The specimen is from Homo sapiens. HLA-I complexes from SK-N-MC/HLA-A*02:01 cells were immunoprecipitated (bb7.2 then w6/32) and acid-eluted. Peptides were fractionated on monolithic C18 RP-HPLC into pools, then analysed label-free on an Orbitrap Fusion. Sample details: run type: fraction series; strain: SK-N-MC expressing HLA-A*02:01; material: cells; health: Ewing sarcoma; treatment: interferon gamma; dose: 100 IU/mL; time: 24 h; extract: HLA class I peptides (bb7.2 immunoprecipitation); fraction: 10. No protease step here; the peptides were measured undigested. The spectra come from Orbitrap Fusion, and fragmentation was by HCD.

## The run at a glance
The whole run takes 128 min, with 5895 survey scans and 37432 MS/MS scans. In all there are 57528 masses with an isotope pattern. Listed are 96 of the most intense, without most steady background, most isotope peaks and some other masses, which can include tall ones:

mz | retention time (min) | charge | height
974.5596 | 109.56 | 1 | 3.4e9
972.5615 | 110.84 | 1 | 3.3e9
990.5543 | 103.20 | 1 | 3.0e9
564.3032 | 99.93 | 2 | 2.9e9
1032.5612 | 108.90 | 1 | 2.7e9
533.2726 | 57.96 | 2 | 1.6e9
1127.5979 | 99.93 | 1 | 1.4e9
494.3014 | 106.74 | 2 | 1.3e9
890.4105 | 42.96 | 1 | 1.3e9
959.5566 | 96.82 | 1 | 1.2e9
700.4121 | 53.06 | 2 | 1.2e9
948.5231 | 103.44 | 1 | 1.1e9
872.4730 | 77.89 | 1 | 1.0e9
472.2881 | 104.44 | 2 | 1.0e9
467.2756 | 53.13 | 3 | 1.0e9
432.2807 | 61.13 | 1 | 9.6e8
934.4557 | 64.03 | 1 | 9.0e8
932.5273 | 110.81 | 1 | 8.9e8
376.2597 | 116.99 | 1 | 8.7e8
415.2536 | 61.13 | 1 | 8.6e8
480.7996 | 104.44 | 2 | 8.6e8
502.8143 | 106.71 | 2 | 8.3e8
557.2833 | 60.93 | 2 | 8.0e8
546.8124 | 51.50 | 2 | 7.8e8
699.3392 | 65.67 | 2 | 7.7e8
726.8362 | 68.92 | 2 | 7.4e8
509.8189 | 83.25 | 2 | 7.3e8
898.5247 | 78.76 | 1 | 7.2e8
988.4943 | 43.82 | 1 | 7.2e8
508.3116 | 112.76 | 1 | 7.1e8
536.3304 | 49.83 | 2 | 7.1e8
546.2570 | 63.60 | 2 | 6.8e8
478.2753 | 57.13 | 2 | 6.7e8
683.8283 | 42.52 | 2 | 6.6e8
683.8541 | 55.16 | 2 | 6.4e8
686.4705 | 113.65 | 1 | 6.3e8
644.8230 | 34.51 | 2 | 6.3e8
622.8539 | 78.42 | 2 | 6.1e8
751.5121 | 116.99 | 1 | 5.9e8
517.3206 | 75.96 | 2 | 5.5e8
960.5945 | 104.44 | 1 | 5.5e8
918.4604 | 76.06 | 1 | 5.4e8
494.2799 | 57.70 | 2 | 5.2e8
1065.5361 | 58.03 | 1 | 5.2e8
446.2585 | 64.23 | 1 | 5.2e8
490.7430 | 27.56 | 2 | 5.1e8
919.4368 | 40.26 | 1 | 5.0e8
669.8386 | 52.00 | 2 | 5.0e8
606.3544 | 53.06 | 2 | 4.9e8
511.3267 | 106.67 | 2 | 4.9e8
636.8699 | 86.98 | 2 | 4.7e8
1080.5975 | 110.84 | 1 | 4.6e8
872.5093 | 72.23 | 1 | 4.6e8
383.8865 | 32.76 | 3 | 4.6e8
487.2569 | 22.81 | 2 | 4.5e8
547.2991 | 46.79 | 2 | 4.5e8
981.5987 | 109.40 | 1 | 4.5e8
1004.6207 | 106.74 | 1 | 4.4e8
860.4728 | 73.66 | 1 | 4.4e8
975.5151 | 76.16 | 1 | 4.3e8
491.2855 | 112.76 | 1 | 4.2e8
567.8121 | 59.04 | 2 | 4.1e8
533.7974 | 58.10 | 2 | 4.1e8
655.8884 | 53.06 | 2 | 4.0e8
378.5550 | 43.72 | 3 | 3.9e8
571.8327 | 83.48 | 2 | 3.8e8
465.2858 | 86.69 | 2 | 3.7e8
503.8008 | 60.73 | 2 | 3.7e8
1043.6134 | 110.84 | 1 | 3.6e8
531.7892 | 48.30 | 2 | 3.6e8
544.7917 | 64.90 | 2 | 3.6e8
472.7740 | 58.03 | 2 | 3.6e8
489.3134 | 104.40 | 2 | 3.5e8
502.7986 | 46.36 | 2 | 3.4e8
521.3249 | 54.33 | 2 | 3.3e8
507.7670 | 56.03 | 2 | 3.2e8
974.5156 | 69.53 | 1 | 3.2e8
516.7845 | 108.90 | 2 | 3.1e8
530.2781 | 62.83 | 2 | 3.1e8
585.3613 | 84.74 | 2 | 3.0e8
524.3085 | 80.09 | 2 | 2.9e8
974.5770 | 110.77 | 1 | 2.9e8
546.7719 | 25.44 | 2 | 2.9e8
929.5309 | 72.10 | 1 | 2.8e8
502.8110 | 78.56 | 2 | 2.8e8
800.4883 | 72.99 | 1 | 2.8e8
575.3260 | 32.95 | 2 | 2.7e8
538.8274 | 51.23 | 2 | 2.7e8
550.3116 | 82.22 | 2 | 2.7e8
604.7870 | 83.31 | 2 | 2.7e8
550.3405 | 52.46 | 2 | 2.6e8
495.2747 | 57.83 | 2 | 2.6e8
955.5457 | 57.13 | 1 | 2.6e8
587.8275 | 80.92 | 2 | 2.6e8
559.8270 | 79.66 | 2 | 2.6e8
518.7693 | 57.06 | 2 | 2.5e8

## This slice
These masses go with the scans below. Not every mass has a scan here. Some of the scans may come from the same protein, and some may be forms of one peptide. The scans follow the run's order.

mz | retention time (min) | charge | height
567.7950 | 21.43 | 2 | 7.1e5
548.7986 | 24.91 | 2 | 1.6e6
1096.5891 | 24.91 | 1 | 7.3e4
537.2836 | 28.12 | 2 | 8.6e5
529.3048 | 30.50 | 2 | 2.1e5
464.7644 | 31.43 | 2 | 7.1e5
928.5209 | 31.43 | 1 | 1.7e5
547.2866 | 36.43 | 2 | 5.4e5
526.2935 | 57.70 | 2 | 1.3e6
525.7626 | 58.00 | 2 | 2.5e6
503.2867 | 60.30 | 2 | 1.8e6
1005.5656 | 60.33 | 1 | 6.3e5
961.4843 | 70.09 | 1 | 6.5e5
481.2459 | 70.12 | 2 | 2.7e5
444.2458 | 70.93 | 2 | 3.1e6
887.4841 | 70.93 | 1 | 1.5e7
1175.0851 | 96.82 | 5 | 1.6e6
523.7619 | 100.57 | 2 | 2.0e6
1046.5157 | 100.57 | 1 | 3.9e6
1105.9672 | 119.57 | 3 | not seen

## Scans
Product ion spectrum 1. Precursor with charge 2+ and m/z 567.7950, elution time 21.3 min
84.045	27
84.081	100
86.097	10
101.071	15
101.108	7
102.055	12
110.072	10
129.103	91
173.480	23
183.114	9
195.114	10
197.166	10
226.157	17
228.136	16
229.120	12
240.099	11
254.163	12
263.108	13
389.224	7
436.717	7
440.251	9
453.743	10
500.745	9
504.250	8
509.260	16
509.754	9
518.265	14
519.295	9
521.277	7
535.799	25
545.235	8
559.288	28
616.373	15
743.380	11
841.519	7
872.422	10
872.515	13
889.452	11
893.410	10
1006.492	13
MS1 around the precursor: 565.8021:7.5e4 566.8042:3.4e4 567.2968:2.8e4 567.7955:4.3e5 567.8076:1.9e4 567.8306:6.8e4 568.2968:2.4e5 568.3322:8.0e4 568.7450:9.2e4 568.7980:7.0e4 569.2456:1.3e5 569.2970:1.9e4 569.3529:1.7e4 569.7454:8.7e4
Labelled peaks: y7 at 893.410, y8 +L at 1006.492, b3 +KLM[Oxidation] at 389.224, b4 +D at 504.250, b7 +KEQ at 889.452, b8²⁺ +Q at 509.260, y2-H2O at 228.136, y2-NH3 at 229.120, b4-CH4SO at 440.251, b6-H2O at 743.380, b7-NH3 at 872.422, b7-NH3²⁺ at 436.717, b8-NH3²⁺ at 500.745, a1 at 101.108, precursor-CH4SO²⁺ at 535.799, precursor-NH3²⁺ at 559.288, E-H2O immonium at 84.045, K-NH3 immonium at 84.081, L/I immonium at 86.097, Q immonium at 101.071, E immonium at 102.055
Hits: {"KLM[Oxidation]DKEQQV": 0.99}
Protein: Early endosome antigen 1 (EEA1, Q15075)

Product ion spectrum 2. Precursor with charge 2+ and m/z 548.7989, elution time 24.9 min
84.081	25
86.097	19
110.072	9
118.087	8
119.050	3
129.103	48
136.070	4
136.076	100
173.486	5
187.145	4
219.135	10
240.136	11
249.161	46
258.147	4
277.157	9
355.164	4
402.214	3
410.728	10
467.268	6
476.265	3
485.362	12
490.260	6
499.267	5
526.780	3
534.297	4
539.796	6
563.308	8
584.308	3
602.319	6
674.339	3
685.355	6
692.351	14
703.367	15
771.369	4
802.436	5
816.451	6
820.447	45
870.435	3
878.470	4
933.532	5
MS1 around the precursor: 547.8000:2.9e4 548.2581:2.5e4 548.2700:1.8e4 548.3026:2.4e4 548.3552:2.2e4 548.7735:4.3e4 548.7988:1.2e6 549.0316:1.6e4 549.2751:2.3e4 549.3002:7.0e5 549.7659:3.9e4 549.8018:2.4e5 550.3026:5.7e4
Labelled peaks: y1 +V at 118.087, y2 +T at 219.135, y5 +KDT at 563.308, y6 +E at 692.351, y7 +K at 820.447, y7²⁺ at 410.728, y8 +L at 933.532, y8²⁺ at 467.268, b2 +YL at 277.157, b4 +KE at 534.297, b7 +KDT at 878.470, b8²⁺ +T at 490.260, y6-H2O at 674.339, y7-H2O at 802.436, y7-NH3²⁺ at 402.214, a2 at 249.161, precursor-H2O²⁺ at 539.796, int KE-H2O at 240.136, int KE at 258.147, K-NH3 immonium at 84.081, L/I immonium at 86.097, Y immonium at 136.076
Hits: {"YLKEKDTTV": 0.99}
Protein: Interferon-related developmental regulator 1 (IFRD1, O00458)

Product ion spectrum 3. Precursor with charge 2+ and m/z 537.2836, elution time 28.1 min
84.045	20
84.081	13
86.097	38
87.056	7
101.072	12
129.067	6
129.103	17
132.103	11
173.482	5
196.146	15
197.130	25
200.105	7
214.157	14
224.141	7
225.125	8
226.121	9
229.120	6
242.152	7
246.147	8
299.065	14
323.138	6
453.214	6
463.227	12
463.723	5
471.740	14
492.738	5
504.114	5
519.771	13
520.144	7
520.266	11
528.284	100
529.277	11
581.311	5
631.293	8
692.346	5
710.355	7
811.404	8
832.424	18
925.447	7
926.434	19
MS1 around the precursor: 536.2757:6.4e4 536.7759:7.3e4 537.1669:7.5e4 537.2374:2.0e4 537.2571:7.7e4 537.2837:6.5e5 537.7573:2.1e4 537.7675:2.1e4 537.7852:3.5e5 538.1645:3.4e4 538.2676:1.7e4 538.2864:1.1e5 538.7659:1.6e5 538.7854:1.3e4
Labelled peaks: y1 +L at 132.103, y2 +N at 246.147, y7 at 832.424, b2 +QL at 242.152, b8²⁺ at 471.740, y2-NH3 at 229.120, b2-H2O at 224.141, b2-NH3 at 225.125, b4-H2O at 453.214, b5-H2O at 581.311, b6-NH3 at 710.355, b7-NH3 at 811.404, b8-NH3 at 925.447, b8-NH3²⁺ at 463.227, a1 at 101.072, a2 at 214.157, precursor-H2O²⁺ at 528.284, Q-NH3 immonium at 84.045, K-NH3 immonium at 84.081, L/I immonium at 86.097, N immonium at 87.056
Hits: {"QLDNKQTNL": 0.90}
Protein: Roundabout homolog 1 (ROBO1, Q9Y6N7)

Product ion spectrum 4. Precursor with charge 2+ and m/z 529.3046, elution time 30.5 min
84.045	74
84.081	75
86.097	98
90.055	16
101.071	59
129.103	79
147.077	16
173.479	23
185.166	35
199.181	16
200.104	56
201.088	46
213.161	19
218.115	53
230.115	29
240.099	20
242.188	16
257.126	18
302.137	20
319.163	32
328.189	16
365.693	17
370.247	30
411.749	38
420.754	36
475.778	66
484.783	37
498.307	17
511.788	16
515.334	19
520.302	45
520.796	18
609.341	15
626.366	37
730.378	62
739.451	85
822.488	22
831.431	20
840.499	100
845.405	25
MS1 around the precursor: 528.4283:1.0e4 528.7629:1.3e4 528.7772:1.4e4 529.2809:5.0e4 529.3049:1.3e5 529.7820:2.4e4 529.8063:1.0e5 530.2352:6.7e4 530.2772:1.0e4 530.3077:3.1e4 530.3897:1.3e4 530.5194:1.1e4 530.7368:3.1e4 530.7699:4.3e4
Labelled peaks: y1 +A at 90.055, y2 +Q at 218.115, y3 +T at 319.163, b2 +KL at 242.188, b3 +Q at 370.247, b4 +Q at 498.307, b5 +Q at 626.366, b6 +L at 739.451, b7 +T at 840.499, b7²⁺ at 420.754, b8²⁺ +Q at 484.783, y2-H2O at 200.104, y2-NH3 at 201.088, y3-NH3 at 302.137, b5-NH3 at 609.341, b7-H2O at 822.488, b7-H2O²⁺ at 411.749, b8-H2O²⁺ at 475.778, precursor-H2O²⁺ at 520.302, precursor-NH3²⁺ at 520.796, int TQ at 230.115, int QQ at 257.126, Q-NH3 immonium at 84.045, K-NH3 immonium at 84.081, L/I immonium at 86.097, Q immonium at 101.071
Hits: {"KLQQQLTQA": 0.99}
Protein: Early endosome antigen 1 (EEA1, Q15075)

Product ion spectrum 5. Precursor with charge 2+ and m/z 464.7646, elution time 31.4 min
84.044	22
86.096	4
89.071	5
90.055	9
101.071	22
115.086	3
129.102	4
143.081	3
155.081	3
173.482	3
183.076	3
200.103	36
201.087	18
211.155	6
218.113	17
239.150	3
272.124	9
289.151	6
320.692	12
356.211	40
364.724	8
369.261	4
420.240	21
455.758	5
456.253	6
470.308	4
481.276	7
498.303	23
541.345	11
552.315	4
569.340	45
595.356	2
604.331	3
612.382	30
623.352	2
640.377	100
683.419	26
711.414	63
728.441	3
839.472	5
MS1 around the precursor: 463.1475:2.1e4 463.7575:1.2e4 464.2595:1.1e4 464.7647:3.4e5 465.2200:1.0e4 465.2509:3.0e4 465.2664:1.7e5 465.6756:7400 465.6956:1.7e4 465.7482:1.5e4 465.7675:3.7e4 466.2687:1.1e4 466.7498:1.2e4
Labelled peaks: y1 +A at 90.055, y2 +Q at 218.113, y3 +A at 289.151, b3 +RVL at 369.261, b4 +E at 498.303, b5 +A at 569.340, b6 +A at 640.377, b6²⁺ at 320.692, b7 +A at 711.414, b7²⁺ at 356.211, b8 +Q at 839.472, b8²⁺ at 420.240, y2-H2O at 200.103, y2-NH3 at 201.087, y3-NH3 at 272.124, b2-NH3 at 239.150, b4-NH3 at 481.276, b5-NH3 at 552.315, b6-NH3 at 623.352, a4 at 470.308, a5 at 541.345, a6 at 612.382, a7 at 683.419, precursor-H2O²⁺ at 455.758, precursor-NH3²⁺ at 456.253, int AA-CO at 115.086, int AA at 143.081, E-H2O immonium at 84.044, L/I immonium at 86.096, Q immonium at 101.071
Hits: {"RVLEAAAQA": 0.99}
Protein: Exosome complex component RRP41 (EXOSC4, Q9NPD3)

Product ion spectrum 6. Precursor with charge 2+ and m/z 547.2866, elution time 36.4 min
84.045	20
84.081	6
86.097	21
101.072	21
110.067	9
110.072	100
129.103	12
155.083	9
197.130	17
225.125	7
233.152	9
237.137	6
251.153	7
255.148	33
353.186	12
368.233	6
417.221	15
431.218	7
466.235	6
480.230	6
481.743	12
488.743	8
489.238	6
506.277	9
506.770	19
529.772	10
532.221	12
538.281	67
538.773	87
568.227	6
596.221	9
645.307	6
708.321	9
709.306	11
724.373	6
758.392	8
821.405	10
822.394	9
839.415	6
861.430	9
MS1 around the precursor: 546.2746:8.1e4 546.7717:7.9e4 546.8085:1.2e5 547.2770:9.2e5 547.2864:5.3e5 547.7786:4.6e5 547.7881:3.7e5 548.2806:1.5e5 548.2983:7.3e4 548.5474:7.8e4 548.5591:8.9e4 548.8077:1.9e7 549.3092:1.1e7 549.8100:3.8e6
Labelled peaks: y2 +TL at 233.152, b2 +[Gln->pyro-Glu]-QL at 225.125, b3 +Q at 353.186, b6 +EKN at 724.373, b7 +H at 861.430, b7²⁺ at 431.218, b8²⁺ +T at 481.743, a1 at 84.045, a2 at 197.130, precursor-H2O²⁺ at 538.281, precursor-NH3²⁺ at 538.773, K-NH3 immonium at 84.081, L/I immonium at 86.097, Q immonium at 101.072, H immonium at 110.072
Hits: {"[Gln->pyro-Glu]-QLQEKNHTL": 0.98}
Protein: Early endosome antigen 1 (EEA1, Q15075)

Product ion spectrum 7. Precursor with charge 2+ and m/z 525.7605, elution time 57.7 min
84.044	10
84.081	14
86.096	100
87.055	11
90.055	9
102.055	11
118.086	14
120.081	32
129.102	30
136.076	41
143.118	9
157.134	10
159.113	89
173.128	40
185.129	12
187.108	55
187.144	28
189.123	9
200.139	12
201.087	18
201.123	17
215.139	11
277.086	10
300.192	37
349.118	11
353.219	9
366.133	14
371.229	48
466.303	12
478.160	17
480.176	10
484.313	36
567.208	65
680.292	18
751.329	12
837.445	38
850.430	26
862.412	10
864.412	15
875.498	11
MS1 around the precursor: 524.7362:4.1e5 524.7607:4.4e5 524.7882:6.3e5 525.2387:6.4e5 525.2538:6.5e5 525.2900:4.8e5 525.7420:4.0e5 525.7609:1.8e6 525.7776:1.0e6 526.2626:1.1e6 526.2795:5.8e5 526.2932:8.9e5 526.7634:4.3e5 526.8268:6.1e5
Labelled peaks: y1 +A at 90.055, y3 +M[Oxidation]E at 366.133, y4 +N at 480.176, y5 +S at 567.208, y6 +I at 680.292, y7 +A at 751.329, y8 +L at 864.412, b2 +SV at 187.108, b3 +L at 300.192, b4 +A at 371.229, b5 +I at 484.313, y2-H2O at 201.087, b4-H2O at 353.219, b5-H2O at 466.303, a2 at 159.113, int LA-CO at 157.134, int IS-CO at 173.128, int LA at 185.129, int IS at 201.123, int M[Oxidation]E at 277.086, int SNM[Oxidation] at 349.118, int SNM[Oxidation]E at 478.160, E-H2O immonium at 84.044, L/I immonium at 86.096, N immonium at 87.055, E immonium at 102.055
Hits: {"SVLAISNM[Oxidation]EA": 0.99}
Protein: AT-rich interactive domain-containing protein 2 (ARID2, Q68CP9)

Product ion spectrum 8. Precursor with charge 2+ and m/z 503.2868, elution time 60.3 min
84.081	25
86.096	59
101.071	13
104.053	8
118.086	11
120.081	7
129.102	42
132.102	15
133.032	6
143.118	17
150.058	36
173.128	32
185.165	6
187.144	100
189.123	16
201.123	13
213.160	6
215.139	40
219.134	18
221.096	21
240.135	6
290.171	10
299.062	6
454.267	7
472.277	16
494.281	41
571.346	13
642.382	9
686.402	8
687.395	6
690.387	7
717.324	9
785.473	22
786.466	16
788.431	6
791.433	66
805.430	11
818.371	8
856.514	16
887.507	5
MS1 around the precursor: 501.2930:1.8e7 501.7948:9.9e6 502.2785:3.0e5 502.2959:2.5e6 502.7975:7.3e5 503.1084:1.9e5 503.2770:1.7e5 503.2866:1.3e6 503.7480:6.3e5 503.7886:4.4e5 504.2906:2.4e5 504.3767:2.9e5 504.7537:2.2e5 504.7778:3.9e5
Labelled peaks: y1 +M at 150.058, y2 +A at 221.096, y6 at 690.387, y7 +T at 791.433, b2 +TL at 215.139, b6 at 686.402, b7 +V at 785.473, b8 +A at 856.514, a2 at 187.144, precursor-H2O²⁺ at 494.281, int LV-CO at 185.165, int LV at 213.160, int LTEK at 472.277, K-NH3 immonium at 84.081, L/I immonium at 86.096, M immonium at 104.053
Hits: {"TLTEKLVAM": 0.99}
Protein: Transmembrane protein 98 (TMEM98, Q9Y2Y6)

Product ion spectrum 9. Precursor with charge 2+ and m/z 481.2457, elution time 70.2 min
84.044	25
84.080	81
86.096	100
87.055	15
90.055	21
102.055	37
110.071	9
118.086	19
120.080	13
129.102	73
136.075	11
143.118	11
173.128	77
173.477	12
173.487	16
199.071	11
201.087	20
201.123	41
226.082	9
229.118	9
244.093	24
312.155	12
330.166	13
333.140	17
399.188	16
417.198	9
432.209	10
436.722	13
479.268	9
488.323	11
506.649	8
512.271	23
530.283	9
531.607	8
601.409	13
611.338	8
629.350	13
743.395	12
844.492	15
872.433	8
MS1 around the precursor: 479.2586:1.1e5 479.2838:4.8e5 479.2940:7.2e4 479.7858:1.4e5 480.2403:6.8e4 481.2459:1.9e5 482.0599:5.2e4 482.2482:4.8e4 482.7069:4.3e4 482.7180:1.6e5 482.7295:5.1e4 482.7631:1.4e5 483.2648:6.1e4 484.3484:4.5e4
Labelled peaks: y1 +A at 90.055, y3 +NE at 333.140, y4 +V at 432.209, b2 +SL at 201.123, b3 +E at 330.166, b4 +S at 417.198, b5 +I at 530.283, b6 +V at 629.350, b7 +N at 743.395, b8 +E at 872.433, y2-H2O at 201.087, b3-H2O at 312.155, b4-H2O at 399.188, b5-H2O at 512.271, b6-H2O at 611.338, a2 at 173.128, int NE-H2O at 226.082, int NE at 244.093, E-H2O immonium at 84.044, L/I immonium at 86.096, N immonium at 87.055, E immonium at 102.055
Hits: {"SLESIVNEA": 0.99}
Protein: Lysine-specific demethylase 5A (KDM5A, P29375)

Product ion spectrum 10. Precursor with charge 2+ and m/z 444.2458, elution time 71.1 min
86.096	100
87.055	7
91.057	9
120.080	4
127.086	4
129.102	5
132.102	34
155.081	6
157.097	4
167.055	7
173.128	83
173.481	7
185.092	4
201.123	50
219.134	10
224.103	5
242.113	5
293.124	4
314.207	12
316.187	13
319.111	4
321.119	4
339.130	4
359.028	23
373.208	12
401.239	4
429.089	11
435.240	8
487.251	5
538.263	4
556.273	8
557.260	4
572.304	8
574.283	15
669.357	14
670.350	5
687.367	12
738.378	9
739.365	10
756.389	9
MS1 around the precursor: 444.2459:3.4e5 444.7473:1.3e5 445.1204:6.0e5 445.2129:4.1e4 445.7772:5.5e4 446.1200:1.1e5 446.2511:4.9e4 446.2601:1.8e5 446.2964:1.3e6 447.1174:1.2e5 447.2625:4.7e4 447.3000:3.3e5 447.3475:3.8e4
Labelled peaks: y1 +L at 132.102, y2 +S at 219.134, y3 +P at 316.187, y4 +G at 373.208, y5 +N at 487.251, y6 +S at 574.283, y7 +I at 687.367, b2 +SL at 201.123, b3 +I at 314.207, b4 +S at 401.239, b6 +NG at 572.304, b7 +P at 669.357, b8 +S at 756.389, y6-H2O at 556.273, y6-NH3 at 557.260, b8-H2O at 738.378, b8-NH3 at 739.365, a2 at 173.128, precursor-H2O²⁺ at 435.240, int GP-CO at 127.086, int GP at 155.081, int PS-CO at 157.097, int PS at 185.092, int GPS-H2O at 224.103, int GPS at 242.113, L/I immonium at 86.096, N immonium at 87.055
Hits: {"SLISNGPSL": 0.99}
Protein: AT-rich interactive domain-containing protein 2 (ARID2, Q68CP9)

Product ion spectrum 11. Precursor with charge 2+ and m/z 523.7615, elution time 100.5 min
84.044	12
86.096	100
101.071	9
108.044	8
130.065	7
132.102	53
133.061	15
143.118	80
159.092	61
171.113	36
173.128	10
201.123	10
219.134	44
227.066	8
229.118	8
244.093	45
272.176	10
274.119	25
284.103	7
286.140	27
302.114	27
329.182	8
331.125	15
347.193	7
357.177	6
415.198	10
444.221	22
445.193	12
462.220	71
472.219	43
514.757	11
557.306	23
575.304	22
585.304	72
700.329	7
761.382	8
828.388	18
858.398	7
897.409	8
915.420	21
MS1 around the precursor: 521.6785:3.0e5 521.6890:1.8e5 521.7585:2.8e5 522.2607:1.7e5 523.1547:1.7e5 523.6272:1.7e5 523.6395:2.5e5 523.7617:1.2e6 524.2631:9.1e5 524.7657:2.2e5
Labelled peaks: y1 +L at 132.102, y2 +S at 219.134, y3 +Q at 347.193, y4 +D at 462.220, y5 +I at 575.304, y6 +W at 761.382, b2 +GL at 171.113, b3 +D at 286.140, b4 +W at 472.219, b5 +I at 585.304, b6 +D at 700.329, b7 +Q at 828.388, b8 +S at 915.420, y2-H2O at 201.123, y3-H2O at 329.182, y4-NH3 at 445.193, y7-H2O at 858.398, b8-H2O at 897.409, a2 at 143.118, a4 at 444.221, a5 at 557.306, precursor-H2O²⁺ at 514.757, int LD at 229.118, int DQ at 244.093, int DW-CO at 274.119, int DW at 302.114, int DQS at 331.125, int IDQ at 357.177, int LDW at 415.198, Q-NH3 immonium at 84.044, L/I immonium at 86.096, Q immonium at 101.071, W immonium at 159.092
Hits: {"GLDWIDQSL": 0.99}
Protein: Transmembrane protein 98 (TMEM98, Q9Y2Y6)

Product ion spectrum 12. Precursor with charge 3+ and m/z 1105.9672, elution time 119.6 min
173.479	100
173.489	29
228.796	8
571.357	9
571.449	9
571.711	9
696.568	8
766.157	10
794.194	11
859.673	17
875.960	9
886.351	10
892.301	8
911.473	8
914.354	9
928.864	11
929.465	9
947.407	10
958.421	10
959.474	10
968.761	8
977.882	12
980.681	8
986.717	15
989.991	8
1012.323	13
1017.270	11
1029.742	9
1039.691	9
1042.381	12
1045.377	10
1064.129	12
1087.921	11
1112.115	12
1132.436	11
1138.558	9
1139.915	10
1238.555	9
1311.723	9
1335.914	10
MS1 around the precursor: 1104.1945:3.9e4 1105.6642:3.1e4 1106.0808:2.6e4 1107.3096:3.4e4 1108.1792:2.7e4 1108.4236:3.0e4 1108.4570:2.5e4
Labelled peaks: none
Hits: no confident match

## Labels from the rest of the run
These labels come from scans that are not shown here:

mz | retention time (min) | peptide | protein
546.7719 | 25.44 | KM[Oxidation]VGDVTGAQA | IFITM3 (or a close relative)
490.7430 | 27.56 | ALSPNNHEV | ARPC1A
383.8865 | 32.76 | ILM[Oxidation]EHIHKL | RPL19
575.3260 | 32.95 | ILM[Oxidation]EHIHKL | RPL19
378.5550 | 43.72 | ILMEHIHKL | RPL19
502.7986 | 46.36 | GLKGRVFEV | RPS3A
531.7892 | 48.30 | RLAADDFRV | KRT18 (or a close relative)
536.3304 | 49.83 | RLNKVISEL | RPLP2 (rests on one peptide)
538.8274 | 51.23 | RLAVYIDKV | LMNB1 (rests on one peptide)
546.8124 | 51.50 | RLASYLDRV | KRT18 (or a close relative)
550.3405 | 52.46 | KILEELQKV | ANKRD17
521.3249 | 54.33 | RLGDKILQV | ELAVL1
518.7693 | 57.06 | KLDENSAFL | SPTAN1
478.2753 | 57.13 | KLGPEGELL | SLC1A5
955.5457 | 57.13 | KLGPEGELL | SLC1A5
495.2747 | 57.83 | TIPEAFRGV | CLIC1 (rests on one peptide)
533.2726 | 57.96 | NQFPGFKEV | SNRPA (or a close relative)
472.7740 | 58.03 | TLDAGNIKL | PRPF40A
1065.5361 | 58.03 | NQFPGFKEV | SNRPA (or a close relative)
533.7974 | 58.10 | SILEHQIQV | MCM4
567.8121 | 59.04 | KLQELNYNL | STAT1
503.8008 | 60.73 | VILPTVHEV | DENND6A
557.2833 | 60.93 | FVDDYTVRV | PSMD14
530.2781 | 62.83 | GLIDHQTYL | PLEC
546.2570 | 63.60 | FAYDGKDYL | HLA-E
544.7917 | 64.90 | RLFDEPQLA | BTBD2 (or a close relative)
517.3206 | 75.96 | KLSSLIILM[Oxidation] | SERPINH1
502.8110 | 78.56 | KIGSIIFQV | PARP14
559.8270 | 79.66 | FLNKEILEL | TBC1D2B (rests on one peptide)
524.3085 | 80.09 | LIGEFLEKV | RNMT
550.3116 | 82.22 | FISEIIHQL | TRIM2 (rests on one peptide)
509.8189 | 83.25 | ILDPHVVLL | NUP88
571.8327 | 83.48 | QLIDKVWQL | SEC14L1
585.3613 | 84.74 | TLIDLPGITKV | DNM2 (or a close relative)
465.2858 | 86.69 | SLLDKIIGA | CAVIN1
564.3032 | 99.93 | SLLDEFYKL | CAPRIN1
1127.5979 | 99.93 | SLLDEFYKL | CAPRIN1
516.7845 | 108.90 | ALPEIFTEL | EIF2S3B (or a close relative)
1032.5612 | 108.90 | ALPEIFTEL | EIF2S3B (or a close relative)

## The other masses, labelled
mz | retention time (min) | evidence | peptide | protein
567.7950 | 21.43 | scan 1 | KLM[Oxidation]DKEQQV | EEA1
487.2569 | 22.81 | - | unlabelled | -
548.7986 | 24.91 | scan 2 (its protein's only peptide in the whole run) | YLKEKDTTV | IFRD1 (rests on one peptide)
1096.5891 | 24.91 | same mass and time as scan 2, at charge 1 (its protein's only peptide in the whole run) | YLKEKDTTV | IFRD1 (rests on one peptide)
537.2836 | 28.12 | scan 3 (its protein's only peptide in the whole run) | QLDNKQTNL | ROBO1 (rests on one peptide)
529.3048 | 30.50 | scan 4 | KLQQQLTQA | EEA1
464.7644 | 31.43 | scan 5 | RVLEAAAQA | EXOSC4
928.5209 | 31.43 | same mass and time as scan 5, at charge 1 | RVLEAAAQA | EXOSC4
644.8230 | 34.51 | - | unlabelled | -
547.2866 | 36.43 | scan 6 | [Gln->pyro-Glu]-QLQEKNHTL | EEA1
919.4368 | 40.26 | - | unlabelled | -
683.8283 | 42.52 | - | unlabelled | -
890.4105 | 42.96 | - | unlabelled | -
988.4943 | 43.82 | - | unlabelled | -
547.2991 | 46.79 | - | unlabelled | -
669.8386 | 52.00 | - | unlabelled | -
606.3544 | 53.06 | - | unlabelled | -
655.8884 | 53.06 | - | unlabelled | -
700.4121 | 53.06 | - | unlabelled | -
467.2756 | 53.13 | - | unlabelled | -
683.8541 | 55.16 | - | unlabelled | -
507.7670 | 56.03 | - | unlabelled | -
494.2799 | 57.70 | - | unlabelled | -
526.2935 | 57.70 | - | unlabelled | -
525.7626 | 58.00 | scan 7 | SVLAISNM[Oxidation]EA | ARID2
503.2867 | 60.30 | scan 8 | TLTEKLVAM | TMEM98
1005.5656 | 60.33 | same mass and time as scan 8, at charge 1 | TLTEKLVAM | TMEM98
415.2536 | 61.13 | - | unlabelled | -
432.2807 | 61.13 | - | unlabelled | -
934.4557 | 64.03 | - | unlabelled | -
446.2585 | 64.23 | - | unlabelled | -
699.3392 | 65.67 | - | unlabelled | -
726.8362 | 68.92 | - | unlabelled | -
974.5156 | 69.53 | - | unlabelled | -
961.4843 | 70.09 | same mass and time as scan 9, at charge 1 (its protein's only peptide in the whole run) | SLESIVNEA | KDM5A (rests on one peptide)
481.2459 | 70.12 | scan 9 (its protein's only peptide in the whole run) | SLESIVNEA | KDM5A (rests on one peptide)
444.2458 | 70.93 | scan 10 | SLISNGPSL | ARID2
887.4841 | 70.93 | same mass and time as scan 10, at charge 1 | SLISNGPSL | ARID2
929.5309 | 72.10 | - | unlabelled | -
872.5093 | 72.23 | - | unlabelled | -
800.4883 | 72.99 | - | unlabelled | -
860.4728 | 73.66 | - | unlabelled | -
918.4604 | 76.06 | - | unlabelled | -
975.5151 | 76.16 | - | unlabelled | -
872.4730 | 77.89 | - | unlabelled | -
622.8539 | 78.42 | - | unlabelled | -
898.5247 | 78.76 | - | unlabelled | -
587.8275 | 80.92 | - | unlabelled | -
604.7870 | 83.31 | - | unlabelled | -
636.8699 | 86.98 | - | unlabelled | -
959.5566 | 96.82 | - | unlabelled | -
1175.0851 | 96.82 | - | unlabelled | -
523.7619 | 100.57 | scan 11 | GLDWIDQSL | TMEM98
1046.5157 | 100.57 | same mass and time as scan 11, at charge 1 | GLDWIDQSL | TMEM98
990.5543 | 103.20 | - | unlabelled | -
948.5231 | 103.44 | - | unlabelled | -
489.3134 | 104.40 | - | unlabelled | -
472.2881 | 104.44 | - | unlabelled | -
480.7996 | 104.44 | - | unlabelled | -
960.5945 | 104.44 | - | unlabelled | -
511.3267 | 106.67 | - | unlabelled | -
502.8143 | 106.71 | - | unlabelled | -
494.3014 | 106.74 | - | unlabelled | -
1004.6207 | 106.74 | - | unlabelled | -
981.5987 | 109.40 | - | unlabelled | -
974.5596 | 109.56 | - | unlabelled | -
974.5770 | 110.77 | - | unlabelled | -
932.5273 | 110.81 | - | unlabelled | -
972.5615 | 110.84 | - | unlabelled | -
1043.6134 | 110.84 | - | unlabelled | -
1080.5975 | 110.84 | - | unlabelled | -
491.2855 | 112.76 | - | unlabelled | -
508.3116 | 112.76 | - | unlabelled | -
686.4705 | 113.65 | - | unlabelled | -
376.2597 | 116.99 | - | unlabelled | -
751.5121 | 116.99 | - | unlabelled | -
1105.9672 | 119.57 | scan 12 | unlabelled | -

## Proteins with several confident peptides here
- Scans 1, 4 and 6: 3 peptides of Early endosome antigen 1 (EEA1, Q15075). These scans cover residues 447-455, 565-573 and 995-1003 of its 1411 residues.
- Scans 7 and 10: 2 peptides of AT-rich interactive domain-containing protein 2 (ARID2, Q68CP9). These scans cover residues 1320-1328 and 1798-1807 of its 1835 residues.
- Scans 8 and 11: 2 peptides of Transmembrane protein 98 (TMEM98, Q9Y2Y6). These scans cover residues 103-111 and 182-190 of its 226 residues.